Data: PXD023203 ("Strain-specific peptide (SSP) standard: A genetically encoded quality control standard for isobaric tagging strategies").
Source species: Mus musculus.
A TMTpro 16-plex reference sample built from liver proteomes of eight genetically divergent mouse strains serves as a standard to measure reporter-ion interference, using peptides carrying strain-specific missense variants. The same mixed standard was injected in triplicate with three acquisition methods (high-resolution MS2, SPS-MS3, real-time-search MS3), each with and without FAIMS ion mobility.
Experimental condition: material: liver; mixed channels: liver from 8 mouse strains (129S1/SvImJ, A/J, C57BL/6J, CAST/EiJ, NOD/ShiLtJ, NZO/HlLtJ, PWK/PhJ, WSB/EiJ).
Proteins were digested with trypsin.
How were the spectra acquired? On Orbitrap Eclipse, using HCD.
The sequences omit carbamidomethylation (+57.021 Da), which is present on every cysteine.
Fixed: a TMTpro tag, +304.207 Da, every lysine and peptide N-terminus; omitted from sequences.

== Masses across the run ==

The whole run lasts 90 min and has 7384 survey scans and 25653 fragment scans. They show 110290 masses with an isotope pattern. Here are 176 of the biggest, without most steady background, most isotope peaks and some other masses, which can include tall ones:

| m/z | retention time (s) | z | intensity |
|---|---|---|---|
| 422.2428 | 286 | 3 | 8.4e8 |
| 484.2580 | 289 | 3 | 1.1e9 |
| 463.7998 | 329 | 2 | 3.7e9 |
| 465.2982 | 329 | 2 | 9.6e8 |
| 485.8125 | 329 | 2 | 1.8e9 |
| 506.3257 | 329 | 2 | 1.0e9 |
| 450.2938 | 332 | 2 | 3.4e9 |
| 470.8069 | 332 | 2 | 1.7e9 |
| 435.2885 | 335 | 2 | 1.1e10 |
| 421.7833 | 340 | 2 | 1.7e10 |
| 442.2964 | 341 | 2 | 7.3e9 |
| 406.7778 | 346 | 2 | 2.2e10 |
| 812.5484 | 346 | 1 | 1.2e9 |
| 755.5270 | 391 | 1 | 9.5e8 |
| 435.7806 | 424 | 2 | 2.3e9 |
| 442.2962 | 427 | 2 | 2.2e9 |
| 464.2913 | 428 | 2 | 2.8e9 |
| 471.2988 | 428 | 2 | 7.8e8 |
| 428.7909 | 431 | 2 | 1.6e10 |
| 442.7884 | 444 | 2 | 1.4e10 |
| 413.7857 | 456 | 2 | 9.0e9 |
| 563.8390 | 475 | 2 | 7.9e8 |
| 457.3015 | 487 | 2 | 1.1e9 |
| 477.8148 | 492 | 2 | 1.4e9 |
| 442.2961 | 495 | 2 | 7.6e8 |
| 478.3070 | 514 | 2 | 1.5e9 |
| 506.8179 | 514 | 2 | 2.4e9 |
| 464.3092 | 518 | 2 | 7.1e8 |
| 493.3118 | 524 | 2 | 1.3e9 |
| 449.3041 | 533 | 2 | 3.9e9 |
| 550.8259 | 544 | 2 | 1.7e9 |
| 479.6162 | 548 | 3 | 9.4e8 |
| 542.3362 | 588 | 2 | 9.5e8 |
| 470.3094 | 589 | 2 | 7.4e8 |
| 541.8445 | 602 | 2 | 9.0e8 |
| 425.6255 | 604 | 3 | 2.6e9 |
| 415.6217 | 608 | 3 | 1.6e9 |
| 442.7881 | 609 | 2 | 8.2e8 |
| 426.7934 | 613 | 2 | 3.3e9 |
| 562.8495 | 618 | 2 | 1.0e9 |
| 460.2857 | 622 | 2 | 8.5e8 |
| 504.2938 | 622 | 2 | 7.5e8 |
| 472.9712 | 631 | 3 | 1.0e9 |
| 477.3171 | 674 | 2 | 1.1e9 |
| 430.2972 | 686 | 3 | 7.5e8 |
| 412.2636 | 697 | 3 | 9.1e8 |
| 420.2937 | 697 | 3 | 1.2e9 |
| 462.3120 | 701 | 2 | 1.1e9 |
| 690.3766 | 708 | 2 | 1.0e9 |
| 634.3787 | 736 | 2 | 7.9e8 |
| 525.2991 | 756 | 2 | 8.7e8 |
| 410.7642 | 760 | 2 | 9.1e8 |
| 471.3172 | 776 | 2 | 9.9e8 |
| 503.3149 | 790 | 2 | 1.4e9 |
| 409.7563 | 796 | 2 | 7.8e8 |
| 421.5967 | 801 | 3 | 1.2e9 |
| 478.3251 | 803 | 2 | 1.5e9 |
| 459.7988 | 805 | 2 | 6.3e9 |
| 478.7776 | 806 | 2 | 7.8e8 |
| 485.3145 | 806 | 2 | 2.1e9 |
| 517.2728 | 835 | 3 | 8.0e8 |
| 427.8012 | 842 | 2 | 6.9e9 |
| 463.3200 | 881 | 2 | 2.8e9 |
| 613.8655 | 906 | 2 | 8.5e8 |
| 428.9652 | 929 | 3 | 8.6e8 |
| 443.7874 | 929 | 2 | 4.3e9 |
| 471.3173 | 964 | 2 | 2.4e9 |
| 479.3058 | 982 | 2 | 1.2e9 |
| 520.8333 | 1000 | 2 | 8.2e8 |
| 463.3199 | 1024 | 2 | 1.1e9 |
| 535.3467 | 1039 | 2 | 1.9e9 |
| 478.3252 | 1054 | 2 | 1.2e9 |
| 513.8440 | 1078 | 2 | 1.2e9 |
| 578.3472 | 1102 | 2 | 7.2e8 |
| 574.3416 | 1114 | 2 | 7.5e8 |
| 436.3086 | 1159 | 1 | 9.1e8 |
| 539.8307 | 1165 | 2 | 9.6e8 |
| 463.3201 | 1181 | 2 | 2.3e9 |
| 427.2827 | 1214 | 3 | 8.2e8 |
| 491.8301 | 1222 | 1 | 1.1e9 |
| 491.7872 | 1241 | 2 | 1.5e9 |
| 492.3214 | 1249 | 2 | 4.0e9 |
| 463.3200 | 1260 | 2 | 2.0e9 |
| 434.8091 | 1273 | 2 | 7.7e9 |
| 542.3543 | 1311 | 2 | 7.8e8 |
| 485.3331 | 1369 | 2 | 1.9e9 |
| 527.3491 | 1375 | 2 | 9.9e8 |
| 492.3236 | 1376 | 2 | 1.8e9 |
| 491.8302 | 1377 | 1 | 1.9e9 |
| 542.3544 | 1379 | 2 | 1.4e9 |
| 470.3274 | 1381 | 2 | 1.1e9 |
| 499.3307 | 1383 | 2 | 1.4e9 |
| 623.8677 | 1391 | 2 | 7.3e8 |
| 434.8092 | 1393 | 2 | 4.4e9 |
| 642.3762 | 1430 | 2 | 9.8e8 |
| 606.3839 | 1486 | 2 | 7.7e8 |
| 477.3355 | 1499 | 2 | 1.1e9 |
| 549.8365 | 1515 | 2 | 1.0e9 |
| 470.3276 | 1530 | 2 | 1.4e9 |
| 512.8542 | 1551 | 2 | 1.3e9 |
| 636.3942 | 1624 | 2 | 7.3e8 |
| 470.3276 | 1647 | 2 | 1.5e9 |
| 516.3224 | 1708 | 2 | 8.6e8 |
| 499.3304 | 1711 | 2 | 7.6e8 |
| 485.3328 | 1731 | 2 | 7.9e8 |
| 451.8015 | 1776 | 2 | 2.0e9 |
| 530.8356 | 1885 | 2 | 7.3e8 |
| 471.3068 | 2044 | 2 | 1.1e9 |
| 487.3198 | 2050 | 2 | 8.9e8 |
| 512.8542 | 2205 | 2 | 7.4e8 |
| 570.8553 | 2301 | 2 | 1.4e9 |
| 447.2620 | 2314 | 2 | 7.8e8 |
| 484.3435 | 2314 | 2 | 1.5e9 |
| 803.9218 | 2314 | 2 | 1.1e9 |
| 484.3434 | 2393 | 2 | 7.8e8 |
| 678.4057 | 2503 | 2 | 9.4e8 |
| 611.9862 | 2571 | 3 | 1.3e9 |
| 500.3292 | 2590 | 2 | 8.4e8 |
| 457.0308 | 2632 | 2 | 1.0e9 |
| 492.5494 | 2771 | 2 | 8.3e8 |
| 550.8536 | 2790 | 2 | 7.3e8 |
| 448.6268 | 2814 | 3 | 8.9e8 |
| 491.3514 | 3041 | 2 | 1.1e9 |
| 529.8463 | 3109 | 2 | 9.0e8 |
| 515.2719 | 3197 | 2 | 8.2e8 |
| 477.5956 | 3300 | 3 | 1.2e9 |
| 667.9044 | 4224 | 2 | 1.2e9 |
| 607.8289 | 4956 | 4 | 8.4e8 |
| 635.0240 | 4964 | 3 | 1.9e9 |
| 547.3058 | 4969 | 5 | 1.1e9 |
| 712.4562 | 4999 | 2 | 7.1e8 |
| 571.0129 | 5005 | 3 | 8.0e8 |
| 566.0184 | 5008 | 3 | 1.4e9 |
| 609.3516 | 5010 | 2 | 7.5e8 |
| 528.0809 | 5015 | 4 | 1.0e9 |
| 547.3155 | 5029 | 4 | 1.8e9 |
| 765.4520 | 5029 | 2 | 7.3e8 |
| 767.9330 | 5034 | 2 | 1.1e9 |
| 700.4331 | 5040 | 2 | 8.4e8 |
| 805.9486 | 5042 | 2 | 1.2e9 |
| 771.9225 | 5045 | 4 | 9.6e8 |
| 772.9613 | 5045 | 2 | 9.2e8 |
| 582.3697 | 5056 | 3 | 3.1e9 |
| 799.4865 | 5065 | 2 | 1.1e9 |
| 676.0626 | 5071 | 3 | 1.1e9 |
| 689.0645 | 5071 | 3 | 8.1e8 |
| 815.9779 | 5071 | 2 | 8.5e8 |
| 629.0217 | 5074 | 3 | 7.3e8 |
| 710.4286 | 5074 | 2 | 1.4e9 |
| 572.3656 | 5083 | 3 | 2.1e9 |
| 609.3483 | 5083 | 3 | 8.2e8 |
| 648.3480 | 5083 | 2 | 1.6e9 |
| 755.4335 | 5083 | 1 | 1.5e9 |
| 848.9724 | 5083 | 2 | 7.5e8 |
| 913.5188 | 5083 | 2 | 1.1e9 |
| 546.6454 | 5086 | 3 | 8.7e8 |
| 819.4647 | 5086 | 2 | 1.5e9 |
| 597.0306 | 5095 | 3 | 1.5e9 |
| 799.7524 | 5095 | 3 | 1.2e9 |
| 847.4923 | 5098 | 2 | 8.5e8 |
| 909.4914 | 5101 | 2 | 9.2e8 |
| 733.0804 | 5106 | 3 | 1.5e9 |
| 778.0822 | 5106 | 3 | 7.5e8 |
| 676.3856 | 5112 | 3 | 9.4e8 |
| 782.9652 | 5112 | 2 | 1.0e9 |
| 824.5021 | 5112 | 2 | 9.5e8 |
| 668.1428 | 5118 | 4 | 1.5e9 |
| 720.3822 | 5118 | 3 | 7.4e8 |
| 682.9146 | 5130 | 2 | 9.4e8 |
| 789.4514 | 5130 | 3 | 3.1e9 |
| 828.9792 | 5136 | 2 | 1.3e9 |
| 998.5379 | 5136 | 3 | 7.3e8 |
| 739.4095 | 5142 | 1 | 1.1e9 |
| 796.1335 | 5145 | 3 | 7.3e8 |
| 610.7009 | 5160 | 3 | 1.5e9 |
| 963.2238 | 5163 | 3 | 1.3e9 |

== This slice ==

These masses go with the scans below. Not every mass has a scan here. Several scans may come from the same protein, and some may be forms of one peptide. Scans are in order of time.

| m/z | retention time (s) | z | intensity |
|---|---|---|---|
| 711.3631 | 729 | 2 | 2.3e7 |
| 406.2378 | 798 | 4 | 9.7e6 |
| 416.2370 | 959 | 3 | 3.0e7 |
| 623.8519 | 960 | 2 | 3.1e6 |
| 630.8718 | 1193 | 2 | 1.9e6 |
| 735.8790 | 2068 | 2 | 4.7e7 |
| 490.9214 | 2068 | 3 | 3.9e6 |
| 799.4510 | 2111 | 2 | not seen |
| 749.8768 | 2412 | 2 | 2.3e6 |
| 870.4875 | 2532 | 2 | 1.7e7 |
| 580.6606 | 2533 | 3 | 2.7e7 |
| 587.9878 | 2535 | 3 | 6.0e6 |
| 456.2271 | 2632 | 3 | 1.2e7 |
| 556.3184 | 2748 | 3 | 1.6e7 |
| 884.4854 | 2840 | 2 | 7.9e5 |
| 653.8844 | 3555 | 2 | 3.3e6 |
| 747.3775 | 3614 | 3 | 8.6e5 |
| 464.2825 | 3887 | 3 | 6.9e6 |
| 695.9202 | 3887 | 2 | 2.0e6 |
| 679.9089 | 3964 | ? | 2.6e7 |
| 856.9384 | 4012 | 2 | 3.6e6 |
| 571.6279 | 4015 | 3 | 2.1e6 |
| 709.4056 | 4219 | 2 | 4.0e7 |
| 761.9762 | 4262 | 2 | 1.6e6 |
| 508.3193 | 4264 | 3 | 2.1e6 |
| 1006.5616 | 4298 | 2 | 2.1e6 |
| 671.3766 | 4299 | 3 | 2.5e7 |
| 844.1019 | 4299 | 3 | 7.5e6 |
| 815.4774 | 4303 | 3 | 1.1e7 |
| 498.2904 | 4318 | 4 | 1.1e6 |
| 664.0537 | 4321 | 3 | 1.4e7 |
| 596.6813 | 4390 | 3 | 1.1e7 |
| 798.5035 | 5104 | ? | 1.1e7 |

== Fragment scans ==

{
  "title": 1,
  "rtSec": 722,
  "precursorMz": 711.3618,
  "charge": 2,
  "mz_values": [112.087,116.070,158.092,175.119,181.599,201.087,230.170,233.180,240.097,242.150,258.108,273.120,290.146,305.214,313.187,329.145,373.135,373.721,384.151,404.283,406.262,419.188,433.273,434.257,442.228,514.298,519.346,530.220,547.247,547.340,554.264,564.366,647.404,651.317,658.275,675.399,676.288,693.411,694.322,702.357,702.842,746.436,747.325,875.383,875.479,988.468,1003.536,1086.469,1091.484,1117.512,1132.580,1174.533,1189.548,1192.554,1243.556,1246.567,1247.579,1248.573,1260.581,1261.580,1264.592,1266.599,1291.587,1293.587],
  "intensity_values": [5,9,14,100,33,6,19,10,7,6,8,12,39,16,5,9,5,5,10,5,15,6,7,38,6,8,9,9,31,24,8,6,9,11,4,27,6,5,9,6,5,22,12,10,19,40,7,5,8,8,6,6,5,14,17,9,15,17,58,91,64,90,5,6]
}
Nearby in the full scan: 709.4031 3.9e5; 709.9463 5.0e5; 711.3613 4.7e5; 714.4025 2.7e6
Assignment: ELQAEQEDR (prob. 99%)
What each peak is:
* 175.119 = y1
* 290.146 = y2
* 419.188 = y3
* 547.247 = y4
* 676.288 = y5
* 747.325 = y6
* 875.383 = y7
* 988.468 = y8
* 434.257 = b1
* 547.340 = b2
* 675.399 = b3
* 746.436 = b4
* 875.479 = b5
* 1003.536 = b6
* 1132.580 = b7
* 158.092 = y1-NH3
* 273.120 = y2-NH3
* 530.220 = y4-NH3
* 658.275 = y5-H2O
* 406.262 = a1
* 519.346 = a2
* 647.404 = a3
* 702.357 = p-H2O^2+
* 201.087 = int AE
* 240.097 = int EQ-H2O
* 242.150 = int LQ
* 258.108 = int EQ
* 313.187 = int LQA
* 329.145 = int QAE
* 373.135 = int QED
* 442.228 = int LQAE
* 112.087 = imm R-NH3
* 305.214 = intact tag

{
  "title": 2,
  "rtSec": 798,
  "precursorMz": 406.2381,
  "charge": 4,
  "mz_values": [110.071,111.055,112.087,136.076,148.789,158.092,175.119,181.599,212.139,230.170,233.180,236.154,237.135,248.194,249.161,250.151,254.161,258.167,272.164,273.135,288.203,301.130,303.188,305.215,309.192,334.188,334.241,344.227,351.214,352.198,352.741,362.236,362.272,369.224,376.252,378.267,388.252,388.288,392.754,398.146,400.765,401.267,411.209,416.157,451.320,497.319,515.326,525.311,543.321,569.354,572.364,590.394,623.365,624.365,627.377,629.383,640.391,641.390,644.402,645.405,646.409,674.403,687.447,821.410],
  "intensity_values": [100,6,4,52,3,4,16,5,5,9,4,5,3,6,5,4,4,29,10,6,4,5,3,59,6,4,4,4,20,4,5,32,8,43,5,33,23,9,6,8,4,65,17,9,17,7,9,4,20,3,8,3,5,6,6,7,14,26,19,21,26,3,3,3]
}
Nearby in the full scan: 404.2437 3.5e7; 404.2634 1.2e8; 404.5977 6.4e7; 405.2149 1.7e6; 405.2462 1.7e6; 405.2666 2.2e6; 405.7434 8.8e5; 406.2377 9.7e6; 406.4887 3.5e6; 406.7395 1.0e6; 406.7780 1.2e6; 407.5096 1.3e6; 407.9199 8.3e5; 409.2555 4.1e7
Assignment: THYDPPRK (prob. 70%)
What each peak is:
* 451.320 = y1
* 352.741 = y3^2+
* 401.267 = y4^2+
* 543.321 = b2
* 272.164 = b2^2+
* 821.410 = b4
* 411.209 = b4^2+
* 590.394 = y2-NH3
* 687.447 = y3-NH3
* 344.227 = y3-NH3^2+
* 392.754 = y4-NH3^2+
* 525.311 = b2-H2O
* 378.267 = a1
* 515.326 = a2
* 254.161 = int PR
* 273.135 = int HY-CO
* 301.130 = int HY
* 351.214 = int PPR
* 416.157 = int HYD
* 110.071 = imm H
* 112.087 = imm R-NH3
* 136.076 = imm Y
* 305.215 = intact tag

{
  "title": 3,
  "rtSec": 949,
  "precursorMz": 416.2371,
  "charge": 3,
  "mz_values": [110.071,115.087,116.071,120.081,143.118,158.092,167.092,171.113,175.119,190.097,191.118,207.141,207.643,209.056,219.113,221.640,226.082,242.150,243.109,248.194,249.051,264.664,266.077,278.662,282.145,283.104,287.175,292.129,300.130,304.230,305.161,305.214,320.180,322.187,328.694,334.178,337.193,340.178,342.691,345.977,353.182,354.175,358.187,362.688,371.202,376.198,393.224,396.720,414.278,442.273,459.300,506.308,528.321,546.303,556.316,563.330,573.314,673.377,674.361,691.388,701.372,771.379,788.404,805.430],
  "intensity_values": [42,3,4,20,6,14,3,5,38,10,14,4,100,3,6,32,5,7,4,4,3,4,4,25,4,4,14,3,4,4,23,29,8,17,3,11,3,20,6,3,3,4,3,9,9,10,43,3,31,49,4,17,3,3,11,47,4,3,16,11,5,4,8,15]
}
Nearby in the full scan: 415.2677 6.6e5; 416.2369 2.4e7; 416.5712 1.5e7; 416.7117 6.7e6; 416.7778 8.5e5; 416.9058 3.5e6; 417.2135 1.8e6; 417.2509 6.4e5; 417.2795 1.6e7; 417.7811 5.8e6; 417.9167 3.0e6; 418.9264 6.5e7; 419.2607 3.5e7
Assignment: HNQGLAFR (prob. 99%)
What each peak is:
* 175.119 = y1
* 322.187 = y2
* 393.224 = y3
* 506.308 = y4
* 563.330 = y5
* 691.388 = y6
* 805.430 = y7
* 442.273 = b1
* 221.640 = b1^2+
* 556.316 = b2
* 278.662 = b2^2+
* 342.691 = b3^2+
* 371.202 = b4^2+
* 158.092 = y1-NH3
* 305.161 = y2-NH3
* 376.198 = y3-NH3
* 546.303 = y5-NH3
* 674.361 = y6-NH3
* 788.404 = y7-NH3
* 334.178 = b3-NH3^2+
* 362.688 = b4-NH3^2+
* 414.278 = a1
* 528.321 = a2
* 143.118 = int GL-CO
* 171.113 = int GL
* 191.118 = int AF-CO
* 219.113 = int AF
* 242.150 = int GLA
* 243.109 = int NQ
* 300.130 = int NQG
* 110.071 = imm H
* 120.081 = imm F
* 305.214 = intact tag

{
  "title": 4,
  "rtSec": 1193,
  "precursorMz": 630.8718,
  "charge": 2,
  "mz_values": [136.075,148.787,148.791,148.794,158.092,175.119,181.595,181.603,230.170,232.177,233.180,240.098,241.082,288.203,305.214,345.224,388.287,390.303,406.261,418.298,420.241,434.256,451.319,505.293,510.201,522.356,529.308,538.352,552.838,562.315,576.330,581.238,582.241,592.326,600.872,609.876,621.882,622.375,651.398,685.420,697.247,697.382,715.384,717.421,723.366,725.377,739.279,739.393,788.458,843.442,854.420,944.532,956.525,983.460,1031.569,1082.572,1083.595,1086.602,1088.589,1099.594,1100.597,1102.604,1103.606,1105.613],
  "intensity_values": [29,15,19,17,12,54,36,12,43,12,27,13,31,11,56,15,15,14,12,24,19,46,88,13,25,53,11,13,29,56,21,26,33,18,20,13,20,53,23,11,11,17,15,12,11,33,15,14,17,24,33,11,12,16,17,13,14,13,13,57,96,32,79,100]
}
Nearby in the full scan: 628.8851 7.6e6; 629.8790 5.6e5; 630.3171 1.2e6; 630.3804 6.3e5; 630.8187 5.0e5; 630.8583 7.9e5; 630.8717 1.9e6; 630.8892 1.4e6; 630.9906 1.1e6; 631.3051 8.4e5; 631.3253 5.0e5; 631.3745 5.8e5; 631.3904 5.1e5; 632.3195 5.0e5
Assignment: IQNGAQGIR (prob. 90%)
What each peak is:
* 175.119 = y1
* 288.203 = y2
* 345.224 = y3
* 715.384 = y7
* 843.442 = y8
* 418.298 = b1
* 717.421 = b4
* 788.458 = b5
* 158.092 = y1-NH3
* 390.303 = a1
* 305.214 = intact tag

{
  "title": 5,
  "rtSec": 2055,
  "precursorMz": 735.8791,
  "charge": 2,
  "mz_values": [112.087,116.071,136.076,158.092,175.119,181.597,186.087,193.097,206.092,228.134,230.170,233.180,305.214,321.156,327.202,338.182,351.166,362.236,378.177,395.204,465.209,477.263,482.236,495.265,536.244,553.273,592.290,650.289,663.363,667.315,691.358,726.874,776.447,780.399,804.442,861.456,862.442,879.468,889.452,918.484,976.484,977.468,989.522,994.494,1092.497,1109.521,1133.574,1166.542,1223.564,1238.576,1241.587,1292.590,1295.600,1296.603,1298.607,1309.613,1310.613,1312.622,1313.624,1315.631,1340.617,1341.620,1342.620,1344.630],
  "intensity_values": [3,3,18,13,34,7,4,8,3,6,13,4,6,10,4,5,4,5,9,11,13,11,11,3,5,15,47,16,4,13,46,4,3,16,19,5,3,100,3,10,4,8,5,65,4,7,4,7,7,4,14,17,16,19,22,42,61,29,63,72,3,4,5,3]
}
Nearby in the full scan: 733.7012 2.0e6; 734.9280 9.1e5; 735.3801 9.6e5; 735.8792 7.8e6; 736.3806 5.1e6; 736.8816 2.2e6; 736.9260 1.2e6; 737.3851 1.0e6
Assignment: GDDVINASGYR (prob. 99%)
What each peak is:
* 175.119 = y1
* 338.182 = y2
* 395.204 = y3
* 482.236 = y4
* 553.273 = y5
* 667.315 = y6
* 780.399 = y7
* 879.468 = y8
* 994.494 = y9
* 1109.521 = y10
* 362.236 = b1
* 477.263 = b2
* 592.290 = b3
* 691.358 = b4
* 804.442 = b5
* 918.484 = b6
* 989.522 = b7
* 1133.574 = b9
* 158.092 = y1-NH3
* 321.156 = y2-NH3
* 378.177 = y3-NH3
* 465.209 = y4-NH3
* 536.244 = y5-NH3
* 650.289 = y6-NH3
* 861.456 = y8-H2O
* 862.442 = y8-NH3
* 976.484 = y9-H2O
* 977.468 = y9-NH3
* 1092.497 = y10-NH3
* 663.363 = a4
* 776.447 = a5
* 726.874 = p-H2O^2+
* 186.087 = int NA
* 228.134 = int IN
* 327.202 = int VIN
* 112.087 = imm R-NH3
* 136.076 = imm Y
* 305.214 = intact tag

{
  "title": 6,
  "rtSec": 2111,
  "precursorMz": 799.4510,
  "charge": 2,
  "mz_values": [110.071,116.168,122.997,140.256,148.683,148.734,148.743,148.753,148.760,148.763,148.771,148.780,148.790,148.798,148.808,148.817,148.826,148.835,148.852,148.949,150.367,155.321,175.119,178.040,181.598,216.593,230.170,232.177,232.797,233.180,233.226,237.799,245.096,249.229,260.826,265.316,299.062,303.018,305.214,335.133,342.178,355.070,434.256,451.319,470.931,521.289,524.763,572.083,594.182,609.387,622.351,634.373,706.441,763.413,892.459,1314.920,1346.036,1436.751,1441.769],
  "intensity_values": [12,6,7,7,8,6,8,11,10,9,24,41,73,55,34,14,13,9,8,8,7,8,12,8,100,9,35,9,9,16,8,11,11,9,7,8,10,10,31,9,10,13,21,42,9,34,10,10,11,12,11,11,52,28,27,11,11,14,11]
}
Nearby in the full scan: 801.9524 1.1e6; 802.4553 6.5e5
Assignment: ESIEEPSAK (prob. 90%)
What each peak is:
* 451.319 = y1
* 609.387 = y3
* 706.441 = y4
* 434.256 = b1
* 521.289 = b2
* 634.373 = b3
* 763.413 = b4
* 892.459 = b5
* 305.214 = intact tag

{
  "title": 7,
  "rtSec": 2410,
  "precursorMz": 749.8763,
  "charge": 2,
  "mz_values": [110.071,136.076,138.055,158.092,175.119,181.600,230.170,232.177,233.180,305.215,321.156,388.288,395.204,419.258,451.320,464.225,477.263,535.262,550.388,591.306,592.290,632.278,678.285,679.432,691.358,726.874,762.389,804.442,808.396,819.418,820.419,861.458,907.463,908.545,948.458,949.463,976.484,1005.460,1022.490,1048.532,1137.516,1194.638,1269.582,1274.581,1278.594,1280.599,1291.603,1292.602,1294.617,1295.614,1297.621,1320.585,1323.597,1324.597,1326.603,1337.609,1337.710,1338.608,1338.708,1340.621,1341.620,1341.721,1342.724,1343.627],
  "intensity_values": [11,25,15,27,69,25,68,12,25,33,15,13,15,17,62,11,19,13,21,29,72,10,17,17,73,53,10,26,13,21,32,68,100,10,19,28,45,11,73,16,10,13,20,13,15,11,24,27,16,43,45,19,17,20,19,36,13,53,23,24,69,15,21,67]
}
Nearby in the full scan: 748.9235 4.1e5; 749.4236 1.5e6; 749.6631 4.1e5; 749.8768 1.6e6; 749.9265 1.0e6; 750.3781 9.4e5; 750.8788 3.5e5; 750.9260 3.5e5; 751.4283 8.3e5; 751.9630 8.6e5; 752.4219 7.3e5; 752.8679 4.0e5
Compared with scan 5, this peptide measures about 27.99 Da heavier. Recurring here: scan 5's b2, b3, b4, b5, y1 and y3. Shifted by that mass: scan 5's y7 to 808.396, y8 to 907.463, y9 to 1022.490, y10 to 1137.516.
Assignment: GDDVINAS[Formyl]GYR (prob. 80%)
What each peak is:
* 175.119 = y1
* 395.204 = y3
* 808.396 = y7
* 907.463 = y8
* 1022.490 = y9
* 1137.516 = y10
* 477.263 = b2
* 592.290 = b3
* 691.358 = b4
* 804.442 = b5
* 158.092 = y1-NH3
* 321.156 = y2-NH3
* 678.285 = y6-NH3
* 1005.460 = y9-NH3
* 136.076 = imm Y
* 305.215 = intact tag

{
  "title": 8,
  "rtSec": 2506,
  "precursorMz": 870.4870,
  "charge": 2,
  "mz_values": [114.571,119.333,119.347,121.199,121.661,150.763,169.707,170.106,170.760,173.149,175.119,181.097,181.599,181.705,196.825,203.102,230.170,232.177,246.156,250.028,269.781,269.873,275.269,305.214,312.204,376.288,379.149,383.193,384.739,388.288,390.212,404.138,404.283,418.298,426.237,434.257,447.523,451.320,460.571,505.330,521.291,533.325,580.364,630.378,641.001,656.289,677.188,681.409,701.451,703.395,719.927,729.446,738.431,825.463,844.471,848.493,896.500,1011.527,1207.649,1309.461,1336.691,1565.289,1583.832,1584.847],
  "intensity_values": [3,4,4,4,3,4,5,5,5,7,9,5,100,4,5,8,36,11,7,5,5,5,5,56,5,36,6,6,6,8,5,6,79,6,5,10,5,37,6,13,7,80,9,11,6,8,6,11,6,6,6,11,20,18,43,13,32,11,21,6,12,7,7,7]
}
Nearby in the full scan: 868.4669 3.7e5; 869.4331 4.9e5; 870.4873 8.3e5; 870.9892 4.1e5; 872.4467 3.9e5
Assignment: VEPVDASGTEK (prob. 99%)
What each peak is:
* 451.320 = y1
* 580.364 = y2
* 681.409 = y3
* 738.431 = y4
* 825.463 = y5
* 896.500 = y6
* 1011.527 = y7
* 1207.649 = y9
* 1336.691 = y10
* 404.283 = b1
* 533.325 = b2
* 630.378 = b3
* 729.446 = b4
* 844.471 = b5
* 376.288 = a1
* 505.330 = a2
* 701.451 = a4
* 383.193 = int PVDA
* 305.214 = intact tag

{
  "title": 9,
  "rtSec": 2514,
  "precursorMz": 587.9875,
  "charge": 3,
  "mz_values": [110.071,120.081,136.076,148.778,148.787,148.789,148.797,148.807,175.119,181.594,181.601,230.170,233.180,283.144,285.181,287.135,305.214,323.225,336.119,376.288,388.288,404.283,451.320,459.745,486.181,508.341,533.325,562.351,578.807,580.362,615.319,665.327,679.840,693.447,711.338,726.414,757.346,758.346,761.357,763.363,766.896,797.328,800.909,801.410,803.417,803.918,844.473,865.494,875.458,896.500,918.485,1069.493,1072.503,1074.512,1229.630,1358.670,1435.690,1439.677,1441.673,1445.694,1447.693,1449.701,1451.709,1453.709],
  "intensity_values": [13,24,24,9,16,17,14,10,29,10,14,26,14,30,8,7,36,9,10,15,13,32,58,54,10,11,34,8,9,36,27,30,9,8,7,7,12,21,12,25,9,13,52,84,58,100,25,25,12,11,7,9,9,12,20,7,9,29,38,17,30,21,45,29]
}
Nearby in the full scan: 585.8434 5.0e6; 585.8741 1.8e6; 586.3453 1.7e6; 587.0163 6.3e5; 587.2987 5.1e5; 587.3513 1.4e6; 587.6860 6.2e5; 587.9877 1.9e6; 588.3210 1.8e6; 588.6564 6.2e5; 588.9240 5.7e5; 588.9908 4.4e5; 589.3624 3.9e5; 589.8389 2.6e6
Assignment: unknown

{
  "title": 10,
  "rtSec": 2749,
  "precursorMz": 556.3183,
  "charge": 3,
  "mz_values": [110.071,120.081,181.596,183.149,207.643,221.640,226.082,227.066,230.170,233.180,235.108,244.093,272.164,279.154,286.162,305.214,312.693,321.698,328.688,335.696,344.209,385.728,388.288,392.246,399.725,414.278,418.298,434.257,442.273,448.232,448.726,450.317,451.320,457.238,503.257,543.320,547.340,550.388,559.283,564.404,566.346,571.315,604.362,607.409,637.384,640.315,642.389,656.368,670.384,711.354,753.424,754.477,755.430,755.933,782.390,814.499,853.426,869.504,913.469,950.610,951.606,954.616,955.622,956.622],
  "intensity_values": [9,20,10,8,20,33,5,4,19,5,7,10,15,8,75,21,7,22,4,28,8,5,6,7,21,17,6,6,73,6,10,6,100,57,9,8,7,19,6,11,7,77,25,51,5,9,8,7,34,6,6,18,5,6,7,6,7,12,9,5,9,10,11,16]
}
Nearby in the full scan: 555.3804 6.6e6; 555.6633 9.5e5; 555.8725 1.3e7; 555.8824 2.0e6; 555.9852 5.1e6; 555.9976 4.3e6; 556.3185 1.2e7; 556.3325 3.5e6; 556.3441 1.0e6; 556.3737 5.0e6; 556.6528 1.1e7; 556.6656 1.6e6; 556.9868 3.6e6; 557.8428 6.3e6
Assignment: HEVQDFGVK (prob. 99%)
What each peak is:
* 451.320 = y1
* 550.388 = y2
* 607.409 = y3
* 754.477 = y4
* 869.504 = y5
* 442.273 = b1
* 221.640 = b1^2+
* 571.315 = b2
* 286.162 = b2^2+
* 670.384 = b3
* 335.696 = b3^2+
* 399.725 = b4^2+
* 913.469 = b5
* 457.238 = b5^2+
* 559.283 = b7^2+
* 448.232 = b5-H2O^2+
* 448.726 = b5-NH3^2+
* 414.278 = a1
* 543.320 = a2
* 642.389 = a3
* 244.093 = int QD
* 110.071 = imm H
* 120.081 = imm F
* 305.214 = intact tag

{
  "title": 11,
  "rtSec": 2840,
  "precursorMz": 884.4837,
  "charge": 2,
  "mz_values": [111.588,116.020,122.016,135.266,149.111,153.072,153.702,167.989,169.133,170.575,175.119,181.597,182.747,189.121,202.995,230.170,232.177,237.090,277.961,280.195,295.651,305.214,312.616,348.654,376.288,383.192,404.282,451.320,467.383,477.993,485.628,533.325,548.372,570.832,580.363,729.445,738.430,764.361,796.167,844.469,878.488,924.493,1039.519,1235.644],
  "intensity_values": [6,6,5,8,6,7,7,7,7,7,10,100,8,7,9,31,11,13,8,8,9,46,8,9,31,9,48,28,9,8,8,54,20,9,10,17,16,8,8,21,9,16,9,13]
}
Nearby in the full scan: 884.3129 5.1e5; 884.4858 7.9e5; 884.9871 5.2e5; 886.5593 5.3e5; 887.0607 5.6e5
Against scan 8, the neutral mass is about 27.99 Da heavier. Recurring here: that scan's b1, b2, b4, b5, y1, y2 and y4. Moved by the same mass: scan 8's y6 to 924.493, y7 to 1039.519, y9 to 1235.644.
Assignment: VEPVDAS[Formyl]GTEK (prob. 85%)
What each peak is:
* 451.320 = y1
* 580.363 = y2
* 738.430 = y4
* 924.493 = y6
* 1039.519 = y7
* 1235.644 = y9
* 404.282 = b1
* 533.325 = b2
* 729.445 = b4
* 844.469 = b5
* 376.288 = a1
* 383.192 = int PVDA
* 305.214 = intact tag

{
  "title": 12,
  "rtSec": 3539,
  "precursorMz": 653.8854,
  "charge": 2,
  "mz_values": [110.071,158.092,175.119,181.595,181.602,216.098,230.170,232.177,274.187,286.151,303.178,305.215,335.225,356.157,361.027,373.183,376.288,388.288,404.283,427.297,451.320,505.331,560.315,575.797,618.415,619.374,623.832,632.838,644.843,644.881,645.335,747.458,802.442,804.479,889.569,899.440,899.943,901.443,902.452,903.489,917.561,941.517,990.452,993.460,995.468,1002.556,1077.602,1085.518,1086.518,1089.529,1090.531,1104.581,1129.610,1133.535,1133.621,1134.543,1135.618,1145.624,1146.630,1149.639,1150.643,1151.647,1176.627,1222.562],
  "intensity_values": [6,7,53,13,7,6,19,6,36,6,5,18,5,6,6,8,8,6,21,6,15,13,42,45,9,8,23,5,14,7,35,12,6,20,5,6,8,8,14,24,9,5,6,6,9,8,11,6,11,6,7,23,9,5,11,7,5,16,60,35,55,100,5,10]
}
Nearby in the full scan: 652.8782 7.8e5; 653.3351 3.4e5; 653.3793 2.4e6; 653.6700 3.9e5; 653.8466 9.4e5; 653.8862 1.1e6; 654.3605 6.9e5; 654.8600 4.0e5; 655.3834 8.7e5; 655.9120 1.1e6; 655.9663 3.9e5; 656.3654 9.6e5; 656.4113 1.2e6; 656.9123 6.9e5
Assignment: VTIEGLSQR (prob. 99%)
What each peak is:
* 175.119 = y1
* 303.178 = y2
* 560.315 = y5
* 802.442 = y7
* 903.489 = y8
* 404.283 = b1
* 505.331 = b2
* 618.415 = b3
* 747.458 = b4
* 804.479 = b5
* 917.561 = b6
* 158.092 = y1-NH3
* 286.151 = y2-NH3
* 373.183 = y3-NH3
* 376.288 = a1
* 889.569 = a6
* 644.881 = p-H2O^2+
* 305.215 = intact tag

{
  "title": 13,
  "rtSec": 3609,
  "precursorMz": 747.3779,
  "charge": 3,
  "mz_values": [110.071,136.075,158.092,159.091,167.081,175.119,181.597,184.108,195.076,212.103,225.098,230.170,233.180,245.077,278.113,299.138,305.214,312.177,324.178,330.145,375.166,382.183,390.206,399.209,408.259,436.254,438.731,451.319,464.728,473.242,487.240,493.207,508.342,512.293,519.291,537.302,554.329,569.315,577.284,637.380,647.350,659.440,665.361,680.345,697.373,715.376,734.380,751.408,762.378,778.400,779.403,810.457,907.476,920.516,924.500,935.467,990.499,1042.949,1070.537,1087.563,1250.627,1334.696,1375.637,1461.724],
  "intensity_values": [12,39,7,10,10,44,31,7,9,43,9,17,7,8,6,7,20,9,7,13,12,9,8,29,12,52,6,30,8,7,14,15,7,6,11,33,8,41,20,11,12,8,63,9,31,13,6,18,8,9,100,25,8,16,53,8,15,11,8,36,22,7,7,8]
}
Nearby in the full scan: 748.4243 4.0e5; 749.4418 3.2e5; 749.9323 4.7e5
Assignment: MTQNPNYYNLQGISHR (prob. 99%)
What each peak is:
* 175.119 = y1
* 312.177 = y2
* 399.209 = y3
* 512.293 = y4
* 569.315 = y5
* 697.373 = y6
* 810.457 = y7
* 924.500 = y8
* 1087.563 = y9
* 1250.627 = y10
* 1461.724 = y12
* 436.254 = b1
* 537.302 = b2
* 665.361 = b3
* 779.403 = b4
* 990.499 = b6
* 158.092 = y1-NH3
* 382.183 = y3-NH3
* 680.345 = y6-NH3
* 907.476 = y8-NH3
* 1070.537 = y9-NH3
* 519.291 = b2-H2O
* 647.350 = b3-H2O
* 762.378 = b4-NH3
* 408.259 = a1
* 751.408 = a4
* 184.108 = int NP-CO
* 212.103 = int NP
* 225.098 = int SH
* 278.113 = int NY
* 375.166 = int PNY
* 110.071 = imm H
* 136.075 = imm Y
* 305.214 = intact tag

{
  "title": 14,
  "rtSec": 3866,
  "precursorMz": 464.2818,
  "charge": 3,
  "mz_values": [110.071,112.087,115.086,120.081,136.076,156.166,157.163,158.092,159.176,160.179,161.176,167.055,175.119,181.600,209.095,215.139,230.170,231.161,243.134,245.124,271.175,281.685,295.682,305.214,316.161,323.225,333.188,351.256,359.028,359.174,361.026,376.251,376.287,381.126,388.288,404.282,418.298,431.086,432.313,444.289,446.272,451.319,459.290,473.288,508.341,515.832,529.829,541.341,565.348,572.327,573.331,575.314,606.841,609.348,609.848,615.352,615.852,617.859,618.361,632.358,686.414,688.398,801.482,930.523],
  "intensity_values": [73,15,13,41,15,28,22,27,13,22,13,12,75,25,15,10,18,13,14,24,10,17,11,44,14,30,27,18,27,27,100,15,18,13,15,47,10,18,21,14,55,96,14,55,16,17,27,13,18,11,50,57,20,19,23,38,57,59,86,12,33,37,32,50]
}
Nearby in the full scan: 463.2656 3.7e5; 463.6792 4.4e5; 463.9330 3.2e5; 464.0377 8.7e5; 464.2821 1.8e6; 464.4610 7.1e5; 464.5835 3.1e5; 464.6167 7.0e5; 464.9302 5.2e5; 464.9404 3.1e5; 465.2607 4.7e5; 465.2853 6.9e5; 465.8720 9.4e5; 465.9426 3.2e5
Assignment: RELLELASR (prob. 99%)
What each peak is:
* 175.119 = y1
* 333.188 = y3
* 446.272 = y4
* 575.314 = y5
* 688.398 = y6
* 801.482 = y7
* 930.523 = y8
* 231.161 = b1^2+
* 295.682 = b2^2+
* 473.288 = b5^2+
* 529.829 = b6^2+
* 565.348 = b7^2+
* 158.092 = y1-NH3
* 245.124 = y2-NH3
* 316.161 = y3-NH3
* 573.331 = b2-NH3
* 686.414 = b3-NH3
* 112.087 = imm R-NH3
* 305.214 = intact tag

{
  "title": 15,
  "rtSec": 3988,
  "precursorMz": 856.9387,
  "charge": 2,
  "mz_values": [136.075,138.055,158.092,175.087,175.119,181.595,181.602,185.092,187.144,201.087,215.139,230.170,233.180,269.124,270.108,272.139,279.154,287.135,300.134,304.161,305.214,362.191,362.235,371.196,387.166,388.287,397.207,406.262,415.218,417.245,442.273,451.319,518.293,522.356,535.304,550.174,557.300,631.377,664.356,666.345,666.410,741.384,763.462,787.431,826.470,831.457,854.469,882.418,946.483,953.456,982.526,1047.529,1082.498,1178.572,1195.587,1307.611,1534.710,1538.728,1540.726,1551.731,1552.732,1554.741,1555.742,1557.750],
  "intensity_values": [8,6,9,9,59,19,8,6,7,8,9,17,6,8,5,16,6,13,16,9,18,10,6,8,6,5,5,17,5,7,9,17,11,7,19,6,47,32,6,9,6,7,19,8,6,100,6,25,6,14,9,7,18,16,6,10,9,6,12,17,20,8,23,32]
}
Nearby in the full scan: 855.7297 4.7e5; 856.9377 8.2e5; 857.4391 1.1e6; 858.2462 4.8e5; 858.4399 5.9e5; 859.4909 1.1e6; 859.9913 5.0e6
Assignment: TEMTDAELTIER (prob. 99%)
What each peak is:
* 175.119 = y1
* 304.161 = y2
* 417.245 = y3
* 518.293 = y4
* 631.377 = y5
* 831.457 = y7
* 946.483 = y8
* 1047.529 = y9
* 1178.572 = y10
* 1307.611 = y11
* 406.262 = b1
* 535.304 = b2
* 666.345 = b3
* 882.418 = b5
* 953.456 = b6
* 1082.498 = b7
* 1195.587 = b8
* 158.092 = y1-NH3
* 287.135 = y2-NH3
* 187.144 = int LT-CO
* 201.087 = int AE
* 215.139 = int LT
* 415.218 = int AELT
* 305.214 = intact tag

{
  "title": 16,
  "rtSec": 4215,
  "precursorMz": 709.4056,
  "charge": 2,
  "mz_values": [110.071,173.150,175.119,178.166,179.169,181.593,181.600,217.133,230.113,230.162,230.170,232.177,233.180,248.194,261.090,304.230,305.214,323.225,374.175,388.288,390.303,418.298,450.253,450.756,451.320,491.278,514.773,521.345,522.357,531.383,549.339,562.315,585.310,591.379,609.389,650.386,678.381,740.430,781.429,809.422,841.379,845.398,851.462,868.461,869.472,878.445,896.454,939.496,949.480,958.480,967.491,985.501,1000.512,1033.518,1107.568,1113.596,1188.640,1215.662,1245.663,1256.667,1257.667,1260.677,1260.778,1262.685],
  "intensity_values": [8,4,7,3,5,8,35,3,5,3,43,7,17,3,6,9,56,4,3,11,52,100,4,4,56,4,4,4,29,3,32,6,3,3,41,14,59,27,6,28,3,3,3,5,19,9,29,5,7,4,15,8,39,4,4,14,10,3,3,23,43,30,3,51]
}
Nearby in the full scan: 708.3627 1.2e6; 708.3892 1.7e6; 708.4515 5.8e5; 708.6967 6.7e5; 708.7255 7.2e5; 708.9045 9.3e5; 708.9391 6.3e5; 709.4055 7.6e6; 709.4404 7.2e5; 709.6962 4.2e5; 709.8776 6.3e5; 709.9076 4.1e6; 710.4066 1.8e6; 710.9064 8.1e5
Assignment: IMEMSAK (prob. 99%)
What each peak is:
* 451.320 = y1
* 522.357 = y2
* 609.389 = y3
* 740.430 = y4
* 869.472 = y5
* 1000.512 = y6
* 418.298 = b1
* 549.339 = b2
* 678.381 = b3
* 809.422 = b4
* 896.454 = b5
* 967.491 = b6
* 591.379 = y3-H2O
* 851.462 = y5-H2O
* 878.445 = b5-H2O
* 949.480 = b6-H2O
* 390.303 = a1
* 521.345 = a2
* 650.386 = a3
* 781.429 = a4
* 868.461 = a5
* 939.496 = a6
* 261.090 = int ME
* 305.214 = intact tag

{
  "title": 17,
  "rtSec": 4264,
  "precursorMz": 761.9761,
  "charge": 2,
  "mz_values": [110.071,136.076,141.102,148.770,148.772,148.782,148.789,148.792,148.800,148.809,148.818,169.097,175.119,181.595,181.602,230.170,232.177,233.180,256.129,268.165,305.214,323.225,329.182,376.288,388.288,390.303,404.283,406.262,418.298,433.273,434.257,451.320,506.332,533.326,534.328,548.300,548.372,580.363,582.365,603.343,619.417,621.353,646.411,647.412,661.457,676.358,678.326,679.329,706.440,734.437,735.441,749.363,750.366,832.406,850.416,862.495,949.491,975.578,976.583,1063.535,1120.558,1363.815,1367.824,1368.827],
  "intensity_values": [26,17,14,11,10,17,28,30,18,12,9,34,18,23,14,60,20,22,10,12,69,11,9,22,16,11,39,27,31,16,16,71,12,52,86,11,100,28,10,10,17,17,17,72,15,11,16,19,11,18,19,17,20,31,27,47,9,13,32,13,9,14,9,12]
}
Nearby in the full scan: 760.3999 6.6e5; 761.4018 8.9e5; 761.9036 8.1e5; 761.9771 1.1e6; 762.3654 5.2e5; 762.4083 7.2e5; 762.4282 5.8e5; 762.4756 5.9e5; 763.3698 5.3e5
Assignment: TQSLQLPK (prob. 99%)
What each peak is:
* 451.320 = y1
* 548.372 = y2
* 661.457 = y3
* 406.262 = b1
* 621.353 = b3
* 734.437 = b4
* 862.495 = b5
* 975.578 = b6
* 603.343 = b3-H2O
* 706.440 = a4
* 329.182 = int QSL
* 305.214 = intact tag

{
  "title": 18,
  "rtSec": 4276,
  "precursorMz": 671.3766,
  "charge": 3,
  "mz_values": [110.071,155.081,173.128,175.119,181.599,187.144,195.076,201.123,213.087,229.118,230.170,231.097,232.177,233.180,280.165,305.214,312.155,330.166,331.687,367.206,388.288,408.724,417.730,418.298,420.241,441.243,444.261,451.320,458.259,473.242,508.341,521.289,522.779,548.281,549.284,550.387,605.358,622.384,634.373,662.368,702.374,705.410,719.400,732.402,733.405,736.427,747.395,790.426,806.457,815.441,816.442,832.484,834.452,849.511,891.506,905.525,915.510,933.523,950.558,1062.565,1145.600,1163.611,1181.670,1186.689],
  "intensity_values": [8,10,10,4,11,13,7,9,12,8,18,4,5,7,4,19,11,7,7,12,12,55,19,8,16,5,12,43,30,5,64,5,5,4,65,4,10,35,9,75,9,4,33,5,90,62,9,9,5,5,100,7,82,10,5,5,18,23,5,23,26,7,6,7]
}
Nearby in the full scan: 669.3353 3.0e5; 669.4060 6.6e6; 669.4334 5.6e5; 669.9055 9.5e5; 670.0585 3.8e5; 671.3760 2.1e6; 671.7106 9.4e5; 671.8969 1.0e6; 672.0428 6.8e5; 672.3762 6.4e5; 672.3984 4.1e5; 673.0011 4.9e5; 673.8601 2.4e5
Assignment: DEIATVETINNGK (prob. 99%)
What each peak is:
* 451.320 = y1
* 508.341 = y2
* 622.384 = y3
* 736.427 = y4
* 849.511 = y5
* 950.558 = y6
* 420.241 = b1
* 549.284 = b2
* 662.368 = b3
* 733.405 = b4
* 834.452 = b5
* 933.523 = b6
* 1062.565 = b7
* 1163.611 = b8
* 605.358 = y3-NH3
* 719.400 = y4-NH3
* 832.484 = y5-NH3
* 816.442 = b5-H2O
* 915.510 = b6-H2O
* 1145.600 = b8-H2O
* 521.289 = a2
* 634.373 = a3
* 705.410 = a4
* 806.457 = a5
* 905.525 = a6
* 173.128 = int TV-CO
* 201.123 = int TV
* 213.087 = int ET-H2O
* 229.118 = int VE
* 231.097 = int ET
* 312.155 = int TVE-H2O
* 330.166 = int TVE
* 305.214 = intact tag

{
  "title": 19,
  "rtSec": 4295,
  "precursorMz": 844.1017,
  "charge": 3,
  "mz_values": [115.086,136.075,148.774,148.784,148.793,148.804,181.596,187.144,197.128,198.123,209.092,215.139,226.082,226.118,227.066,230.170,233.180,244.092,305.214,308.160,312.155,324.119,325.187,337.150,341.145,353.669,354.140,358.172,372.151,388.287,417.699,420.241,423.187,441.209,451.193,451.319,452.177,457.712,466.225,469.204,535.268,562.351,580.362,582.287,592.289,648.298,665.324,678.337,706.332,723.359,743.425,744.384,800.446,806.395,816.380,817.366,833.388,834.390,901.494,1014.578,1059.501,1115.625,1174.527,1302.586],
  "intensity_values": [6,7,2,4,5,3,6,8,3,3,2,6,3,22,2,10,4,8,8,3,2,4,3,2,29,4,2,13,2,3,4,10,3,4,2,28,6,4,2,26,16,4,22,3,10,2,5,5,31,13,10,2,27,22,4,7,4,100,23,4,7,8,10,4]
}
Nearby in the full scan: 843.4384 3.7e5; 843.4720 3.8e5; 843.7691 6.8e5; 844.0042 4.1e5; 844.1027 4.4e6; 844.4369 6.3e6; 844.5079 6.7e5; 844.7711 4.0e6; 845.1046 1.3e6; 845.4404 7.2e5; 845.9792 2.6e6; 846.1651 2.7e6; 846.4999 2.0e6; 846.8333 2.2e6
Assignment: DDGNQPQDQITITGYEK (prob. 99%)
What each peak is:
* 451.319 = y1
* 580.362 = y2
* 743.425 = y3
* 800.446 = y4
* 901.494 = y5
* 1014.578 = y6
* 1115.625 = y7
* 420.241 = b1
* 535.268 = b2
* 592.289 = b3
* 706.332 = b4
* 834.390 = b5
* 1059.501 = b7
* 1174.527 = b8
* 1302.586 = b9
* 562.351 = y2-H2O
* 816.380 = b5-H2O
* 817.366 = b5-NH3
* 678.337 = a4
* 806.395 = a5
* 187.144 = int IT-CO
* 197.128 = int IT-H2O
* 198.123 = int QP-CO
* 215.139 = int IT
* 226.118 = int QP
* 244.092 = int QD
* 341.145 = int PQD
* 372.151 = int QDQ
* 469.204 = int QPQD
* 582.287 = int PQDQI
* 136.075 = imm Y
* 305.214 = intact tag

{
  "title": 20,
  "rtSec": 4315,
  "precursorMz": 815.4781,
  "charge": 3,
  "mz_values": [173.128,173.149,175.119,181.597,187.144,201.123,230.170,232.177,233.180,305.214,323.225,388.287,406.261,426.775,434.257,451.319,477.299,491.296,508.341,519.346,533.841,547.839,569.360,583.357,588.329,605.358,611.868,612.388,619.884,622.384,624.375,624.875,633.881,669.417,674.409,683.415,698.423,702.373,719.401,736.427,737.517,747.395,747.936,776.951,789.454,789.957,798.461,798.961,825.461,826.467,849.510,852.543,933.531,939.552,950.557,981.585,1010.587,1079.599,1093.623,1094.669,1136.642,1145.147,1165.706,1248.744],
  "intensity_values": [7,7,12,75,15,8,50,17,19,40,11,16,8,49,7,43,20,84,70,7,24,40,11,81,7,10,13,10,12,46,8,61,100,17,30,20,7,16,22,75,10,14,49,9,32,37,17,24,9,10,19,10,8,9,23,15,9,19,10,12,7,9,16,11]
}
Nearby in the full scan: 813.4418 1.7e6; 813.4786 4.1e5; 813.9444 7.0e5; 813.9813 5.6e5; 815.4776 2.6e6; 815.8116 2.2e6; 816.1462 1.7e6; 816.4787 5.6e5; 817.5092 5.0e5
Relative to scan 18, the neutral mass is about 432.30 Da heavier. Recurring here: scan 18's y1, y2, y3, y4, y5 and y6. Moved by the same mass: that scan's b1 to 852.543 (b2 here), b2 to 981.585 (b3 here), b3 to 1094.669 (b4 here), b4 to 1165.706 (b5 here).
Assignment: KDEIATVETINNGK (prob. 99%)
What each peak is:
* 451.319 = y1
* 508.341 = y2
* 622.384 = y3
* 736.427 = y4
* 849.510 = y5
* 950.557 = y6
* 1079.599 = y7
* 737.517 = b1
* 852.543 = b2
* 426.775 = b2^2+
* 981.585 = b3
* 491.296 = b3^2+
* 1094.669 = b4
* 547.839 = b4^2+
* 1165.706 = b5
* 583.357 = b5^2+
* 633.881 = b6^2+
* 683.415 = b7^2+
* 747.936 = b8^2+
* 798.461 = b9^2+
* 605.358 = y3-NH3
* 719.401 = y4-NH3
* 933.531 = y6-NH3
* 1248.744 = b6-H2O
* 624.875 = b6-H2O^2+
* 674.409 = b7-H2O^2+
* 789.454 = b9-H2O^2+
* 173.128 = int TV-CO
* 201.123 = int TV
* 305.214 = intact tag
* 789.957 = b9-H2O^2+ 13C
* 798.961 = b9^2+ 13C

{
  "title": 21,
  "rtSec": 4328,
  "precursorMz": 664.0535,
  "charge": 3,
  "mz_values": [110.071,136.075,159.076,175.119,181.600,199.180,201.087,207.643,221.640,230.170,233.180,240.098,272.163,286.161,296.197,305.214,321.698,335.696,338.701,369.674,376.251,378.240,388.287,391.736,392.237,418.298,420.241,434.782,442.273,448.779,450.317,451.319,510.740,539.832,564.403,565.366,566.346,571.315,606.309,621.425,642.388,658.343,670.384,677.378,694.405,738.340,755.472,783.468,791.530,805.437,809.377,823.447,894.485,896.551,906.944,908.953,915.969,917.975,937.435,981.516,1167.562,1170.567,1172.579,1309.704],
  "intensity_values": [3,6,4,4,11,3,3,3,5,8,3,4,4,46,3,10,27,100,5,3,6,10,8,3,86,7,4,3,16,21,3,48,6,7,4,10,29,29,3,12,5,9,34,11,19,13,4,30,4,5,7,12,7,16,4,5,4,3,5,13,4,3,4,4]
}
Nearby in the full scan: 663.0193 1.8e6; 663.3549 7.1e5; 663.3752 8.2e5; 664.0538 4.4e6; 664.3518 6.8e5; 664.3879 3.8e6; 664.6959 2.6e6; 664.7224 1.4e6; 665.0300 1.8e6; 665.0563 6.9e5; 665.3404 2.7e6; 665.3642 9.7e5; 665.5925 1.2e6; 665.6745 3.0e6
Assignment: HEVLLISAEQDK (prob. 99%)
What each peak is:
* 451.319 = y1
* 566.346 = y2
* 694.405 = y3
* 823.447 = y4
* 894.485 = y5
* 981.516 = y6
* 442.273 = b1
* 221.640 = b1^2+
* 571.315 = b2
* 286.161 = b2^2+
* 670.384 = b3
* 335.696 = b3^2+
* 783.468 = b4
* 392.237 = b4^2+
* 896.551 = b5
* 448.779 = b5^2+
* 677.378 = y3-NH3
* 338.701 = y3-H2O^2+
* 805.437 = y4-H2O
* 539.832 = b7-H2O^2+
* 642.388 = a3
* 755.472 = a4
* 159.076 = int SA
* 201.087 = int AE
* 110.071 = imm H
* 305.214 = intact tag
Probable co-eluting peptide: ASCDAQTYGIGLK, 3+, precursor 664.70. Ions: y2 564.403, y3 621.425, b4 738.340, y5 791.530, b5 809.377, b6 937.435

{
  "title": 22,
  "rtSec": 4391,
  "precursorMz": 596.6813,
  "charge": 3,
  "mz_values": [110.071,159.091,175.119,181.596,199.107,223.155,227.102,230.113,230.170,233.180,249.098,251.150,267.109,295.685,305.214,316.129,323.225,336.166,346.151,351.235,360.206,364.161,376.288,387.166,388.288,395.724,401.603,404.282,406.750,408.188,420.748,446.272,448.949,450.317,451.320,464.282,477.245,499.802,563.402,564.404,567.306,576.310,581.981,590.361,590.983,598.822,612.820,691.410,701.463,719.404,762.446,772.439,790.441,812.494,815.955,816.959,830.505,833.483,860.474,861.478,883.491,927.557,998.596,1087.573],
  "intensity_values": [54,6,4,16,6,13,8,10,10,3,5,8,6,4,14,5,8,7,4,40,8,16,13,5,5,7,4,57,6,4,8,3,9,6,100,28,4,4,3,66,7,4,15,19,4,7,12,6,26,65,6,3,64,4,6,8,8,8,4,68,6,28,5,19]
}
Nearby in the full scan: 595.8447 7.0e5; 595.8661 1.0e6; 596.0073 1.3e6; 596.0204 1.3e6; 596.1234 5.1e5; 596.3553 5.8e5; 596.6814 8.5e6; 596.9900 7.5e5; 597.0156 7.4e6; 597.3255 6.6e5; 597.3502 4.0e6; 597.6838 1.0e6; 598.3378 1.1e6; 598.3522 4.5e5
Assignment: VWEAAPEHIK (prob. 99%)
What each peak is:
* 451.320 = y1
* 564.404 = y2
* 701.463 = y3
* 351.235 = y3^2+
* 830.505 = y4
* 927.557 = y5
* 464.282 = y5^2+
* 998.596 = y6
* 499.802 = y6^2+
* 404.282 = b1
* 590.361 = b2
* 719.404 = b3
* 790.441 = b4
* 861.478 = b5
* 1087.573 = b7
* 612.820 = b8^2+
* 812.494 = y4-H2O
* 406.750 = y4-H2O^2+
* 376.288 = a1
* 691.410 = a3
* 762.446 = a4
* 833.483 = a5
* 199.107 = int PE-CO
* 223.155 = int HI-CO
* 227.102 = int PE
* 249.098 = int EH-H2O
* 251.150 = int HI
* 267.109 = int EH
* 316.129 = int WE
* 346.151 = int PEH-H2O
* 364.161 = int PEH
* 387.166 = int WEA
* 477.245 = int PEHI
* 110.071 = imm H
* 159.091 = imm W
* 305.214 = intact tag

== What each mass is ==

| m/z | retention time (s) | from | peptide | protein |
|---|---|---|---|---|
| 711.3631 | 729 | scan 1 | ELQAEQEDR | Hdlbp |
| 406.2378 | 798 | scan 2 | THYDPPRK (uncertain) | Hnrnph1 (or a close relative), if the peptide is right |
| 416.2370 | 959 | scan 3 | HNQGLAFR | Acsm1 |
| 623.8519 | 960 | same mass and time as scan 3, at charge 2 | HNQGLAFR | Acsm1 |
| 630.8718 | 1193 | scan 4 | IQNGAQGIR | Hnrnph1 |
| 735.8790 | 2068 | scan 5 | GDDVINASGYR | Acsm1 |
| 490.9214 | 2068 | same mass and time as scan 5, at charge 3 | GDDVINASGYR | Acsm1 |
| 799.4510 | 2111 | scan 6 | ESIEEPSAK | Snrnp200 |
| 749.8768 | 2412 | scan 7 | GDDVINAS[Formyl]GYR (uncertain) | Acsm1, if the peptide is right |
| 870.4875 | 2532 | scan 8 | VEPVDASGTEK | Aldh9a1 |
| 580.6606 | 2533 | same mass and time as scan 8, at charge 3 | VEPVDASGTEK | Aldh9a1 |
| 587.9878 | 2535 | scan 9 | unknown | - |
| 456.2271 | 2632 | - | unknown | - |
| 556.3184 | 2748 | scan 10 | HEVQDFGVK | Hsd17b6 |
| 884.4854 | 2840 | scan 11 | VEPVDAS[Formyl]GTEK | Aldh9a1 |
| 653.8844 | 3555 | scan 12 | VTIEGLSQR | Thnsl2 |
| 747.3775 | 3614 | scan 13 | MTQNPNYYNLQGISHR | Snrnp200 |
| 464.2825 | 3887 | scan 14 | RELLELASR | Hdlbp |
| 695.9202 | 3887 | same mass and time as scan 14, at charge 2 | RELLELASR | Hdlbp |
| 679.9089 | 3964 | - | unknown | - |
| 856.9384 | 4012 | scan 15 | TEMTDAELTIER | Hsd17b6 |
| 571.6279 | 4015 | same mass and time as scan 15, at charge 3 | TEMTDAELTIER | Hsd17b6 |
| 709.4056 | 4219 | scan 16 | IMEMSAK | Aldh9a1 |
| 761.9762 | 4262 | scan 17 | TQSLQLPK | Thnsl2 |
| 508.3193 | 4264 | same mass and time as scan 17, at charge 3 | TQSLQLPK | Thnsl2 |
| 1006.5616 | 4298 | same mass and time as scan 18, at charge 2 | DEIATVETINNGK | Aldh9a1 |
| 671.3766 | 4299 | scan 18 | DEIATVETINNGK | Aldh9a1 |
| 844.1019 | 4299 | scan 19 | DDGNQPQDQITITGYEK | Hdlbp |
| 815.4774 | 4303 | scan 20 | KDEIATVETINNGK | Aldh9a1 |
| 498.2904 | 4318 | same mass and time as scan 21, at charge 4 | HEVLLISAEQDK | Hdlbp |
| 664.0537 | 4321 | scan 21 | HEVLLISAEQDK | Hdlbp |
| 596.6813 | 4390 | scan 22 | VWEAAPEHIK | Hsd17b6 |
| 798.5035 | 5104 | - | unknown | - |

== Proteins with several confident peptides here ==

- Scans 1, 14, 19 and 21: 4 peptides of Vigilin (Hdlbp, Q8VDJ3). These scans cover residues 210-221, 495-503, 1040-1048 and 1092-1108 of its 1268 residues.
- Scans 3 and 5: 2 peptides of Acyl-coenzyme A synthetase ACSM1, mitochondrial (Acsm1, Q91VA0). These scans cover residues 234-241 and 464-474 of its 573 residues. Scan 7 may belong here too.
- Scans 6 and 13: 2 peptides of U5 small nuclear ribonucleoprotein 200 kDa helicase (Snrnp200, Q6P4T2). These scans cover residues 1050-1058 and 1764-1779 of its 2136 residues.
- Scans 8, 11, 16, 18 and 20: 4 peptides of 4-trimethylaminobutyraldehyde dehydrogenase (Aldh9a1, Q9JLJ2). These scans cover residues 20-30, 88-101 and 240-246 of its 494 residues.
- Scans 10, 15 and 22: 3 peptides of 17-beta-hydroxysteroid dehydrogenase type 6 (Hsd17b6, Q9R092). These scans cover residues 192-200, 211-222 and 226-235 of its 317 residues.
- Scans 12 and 17: 2 peptides of Threonine synthase-like 2 (Thnsl2, Q80W22). These scans cover residues 347-354 and 465-473 of its 483 residues.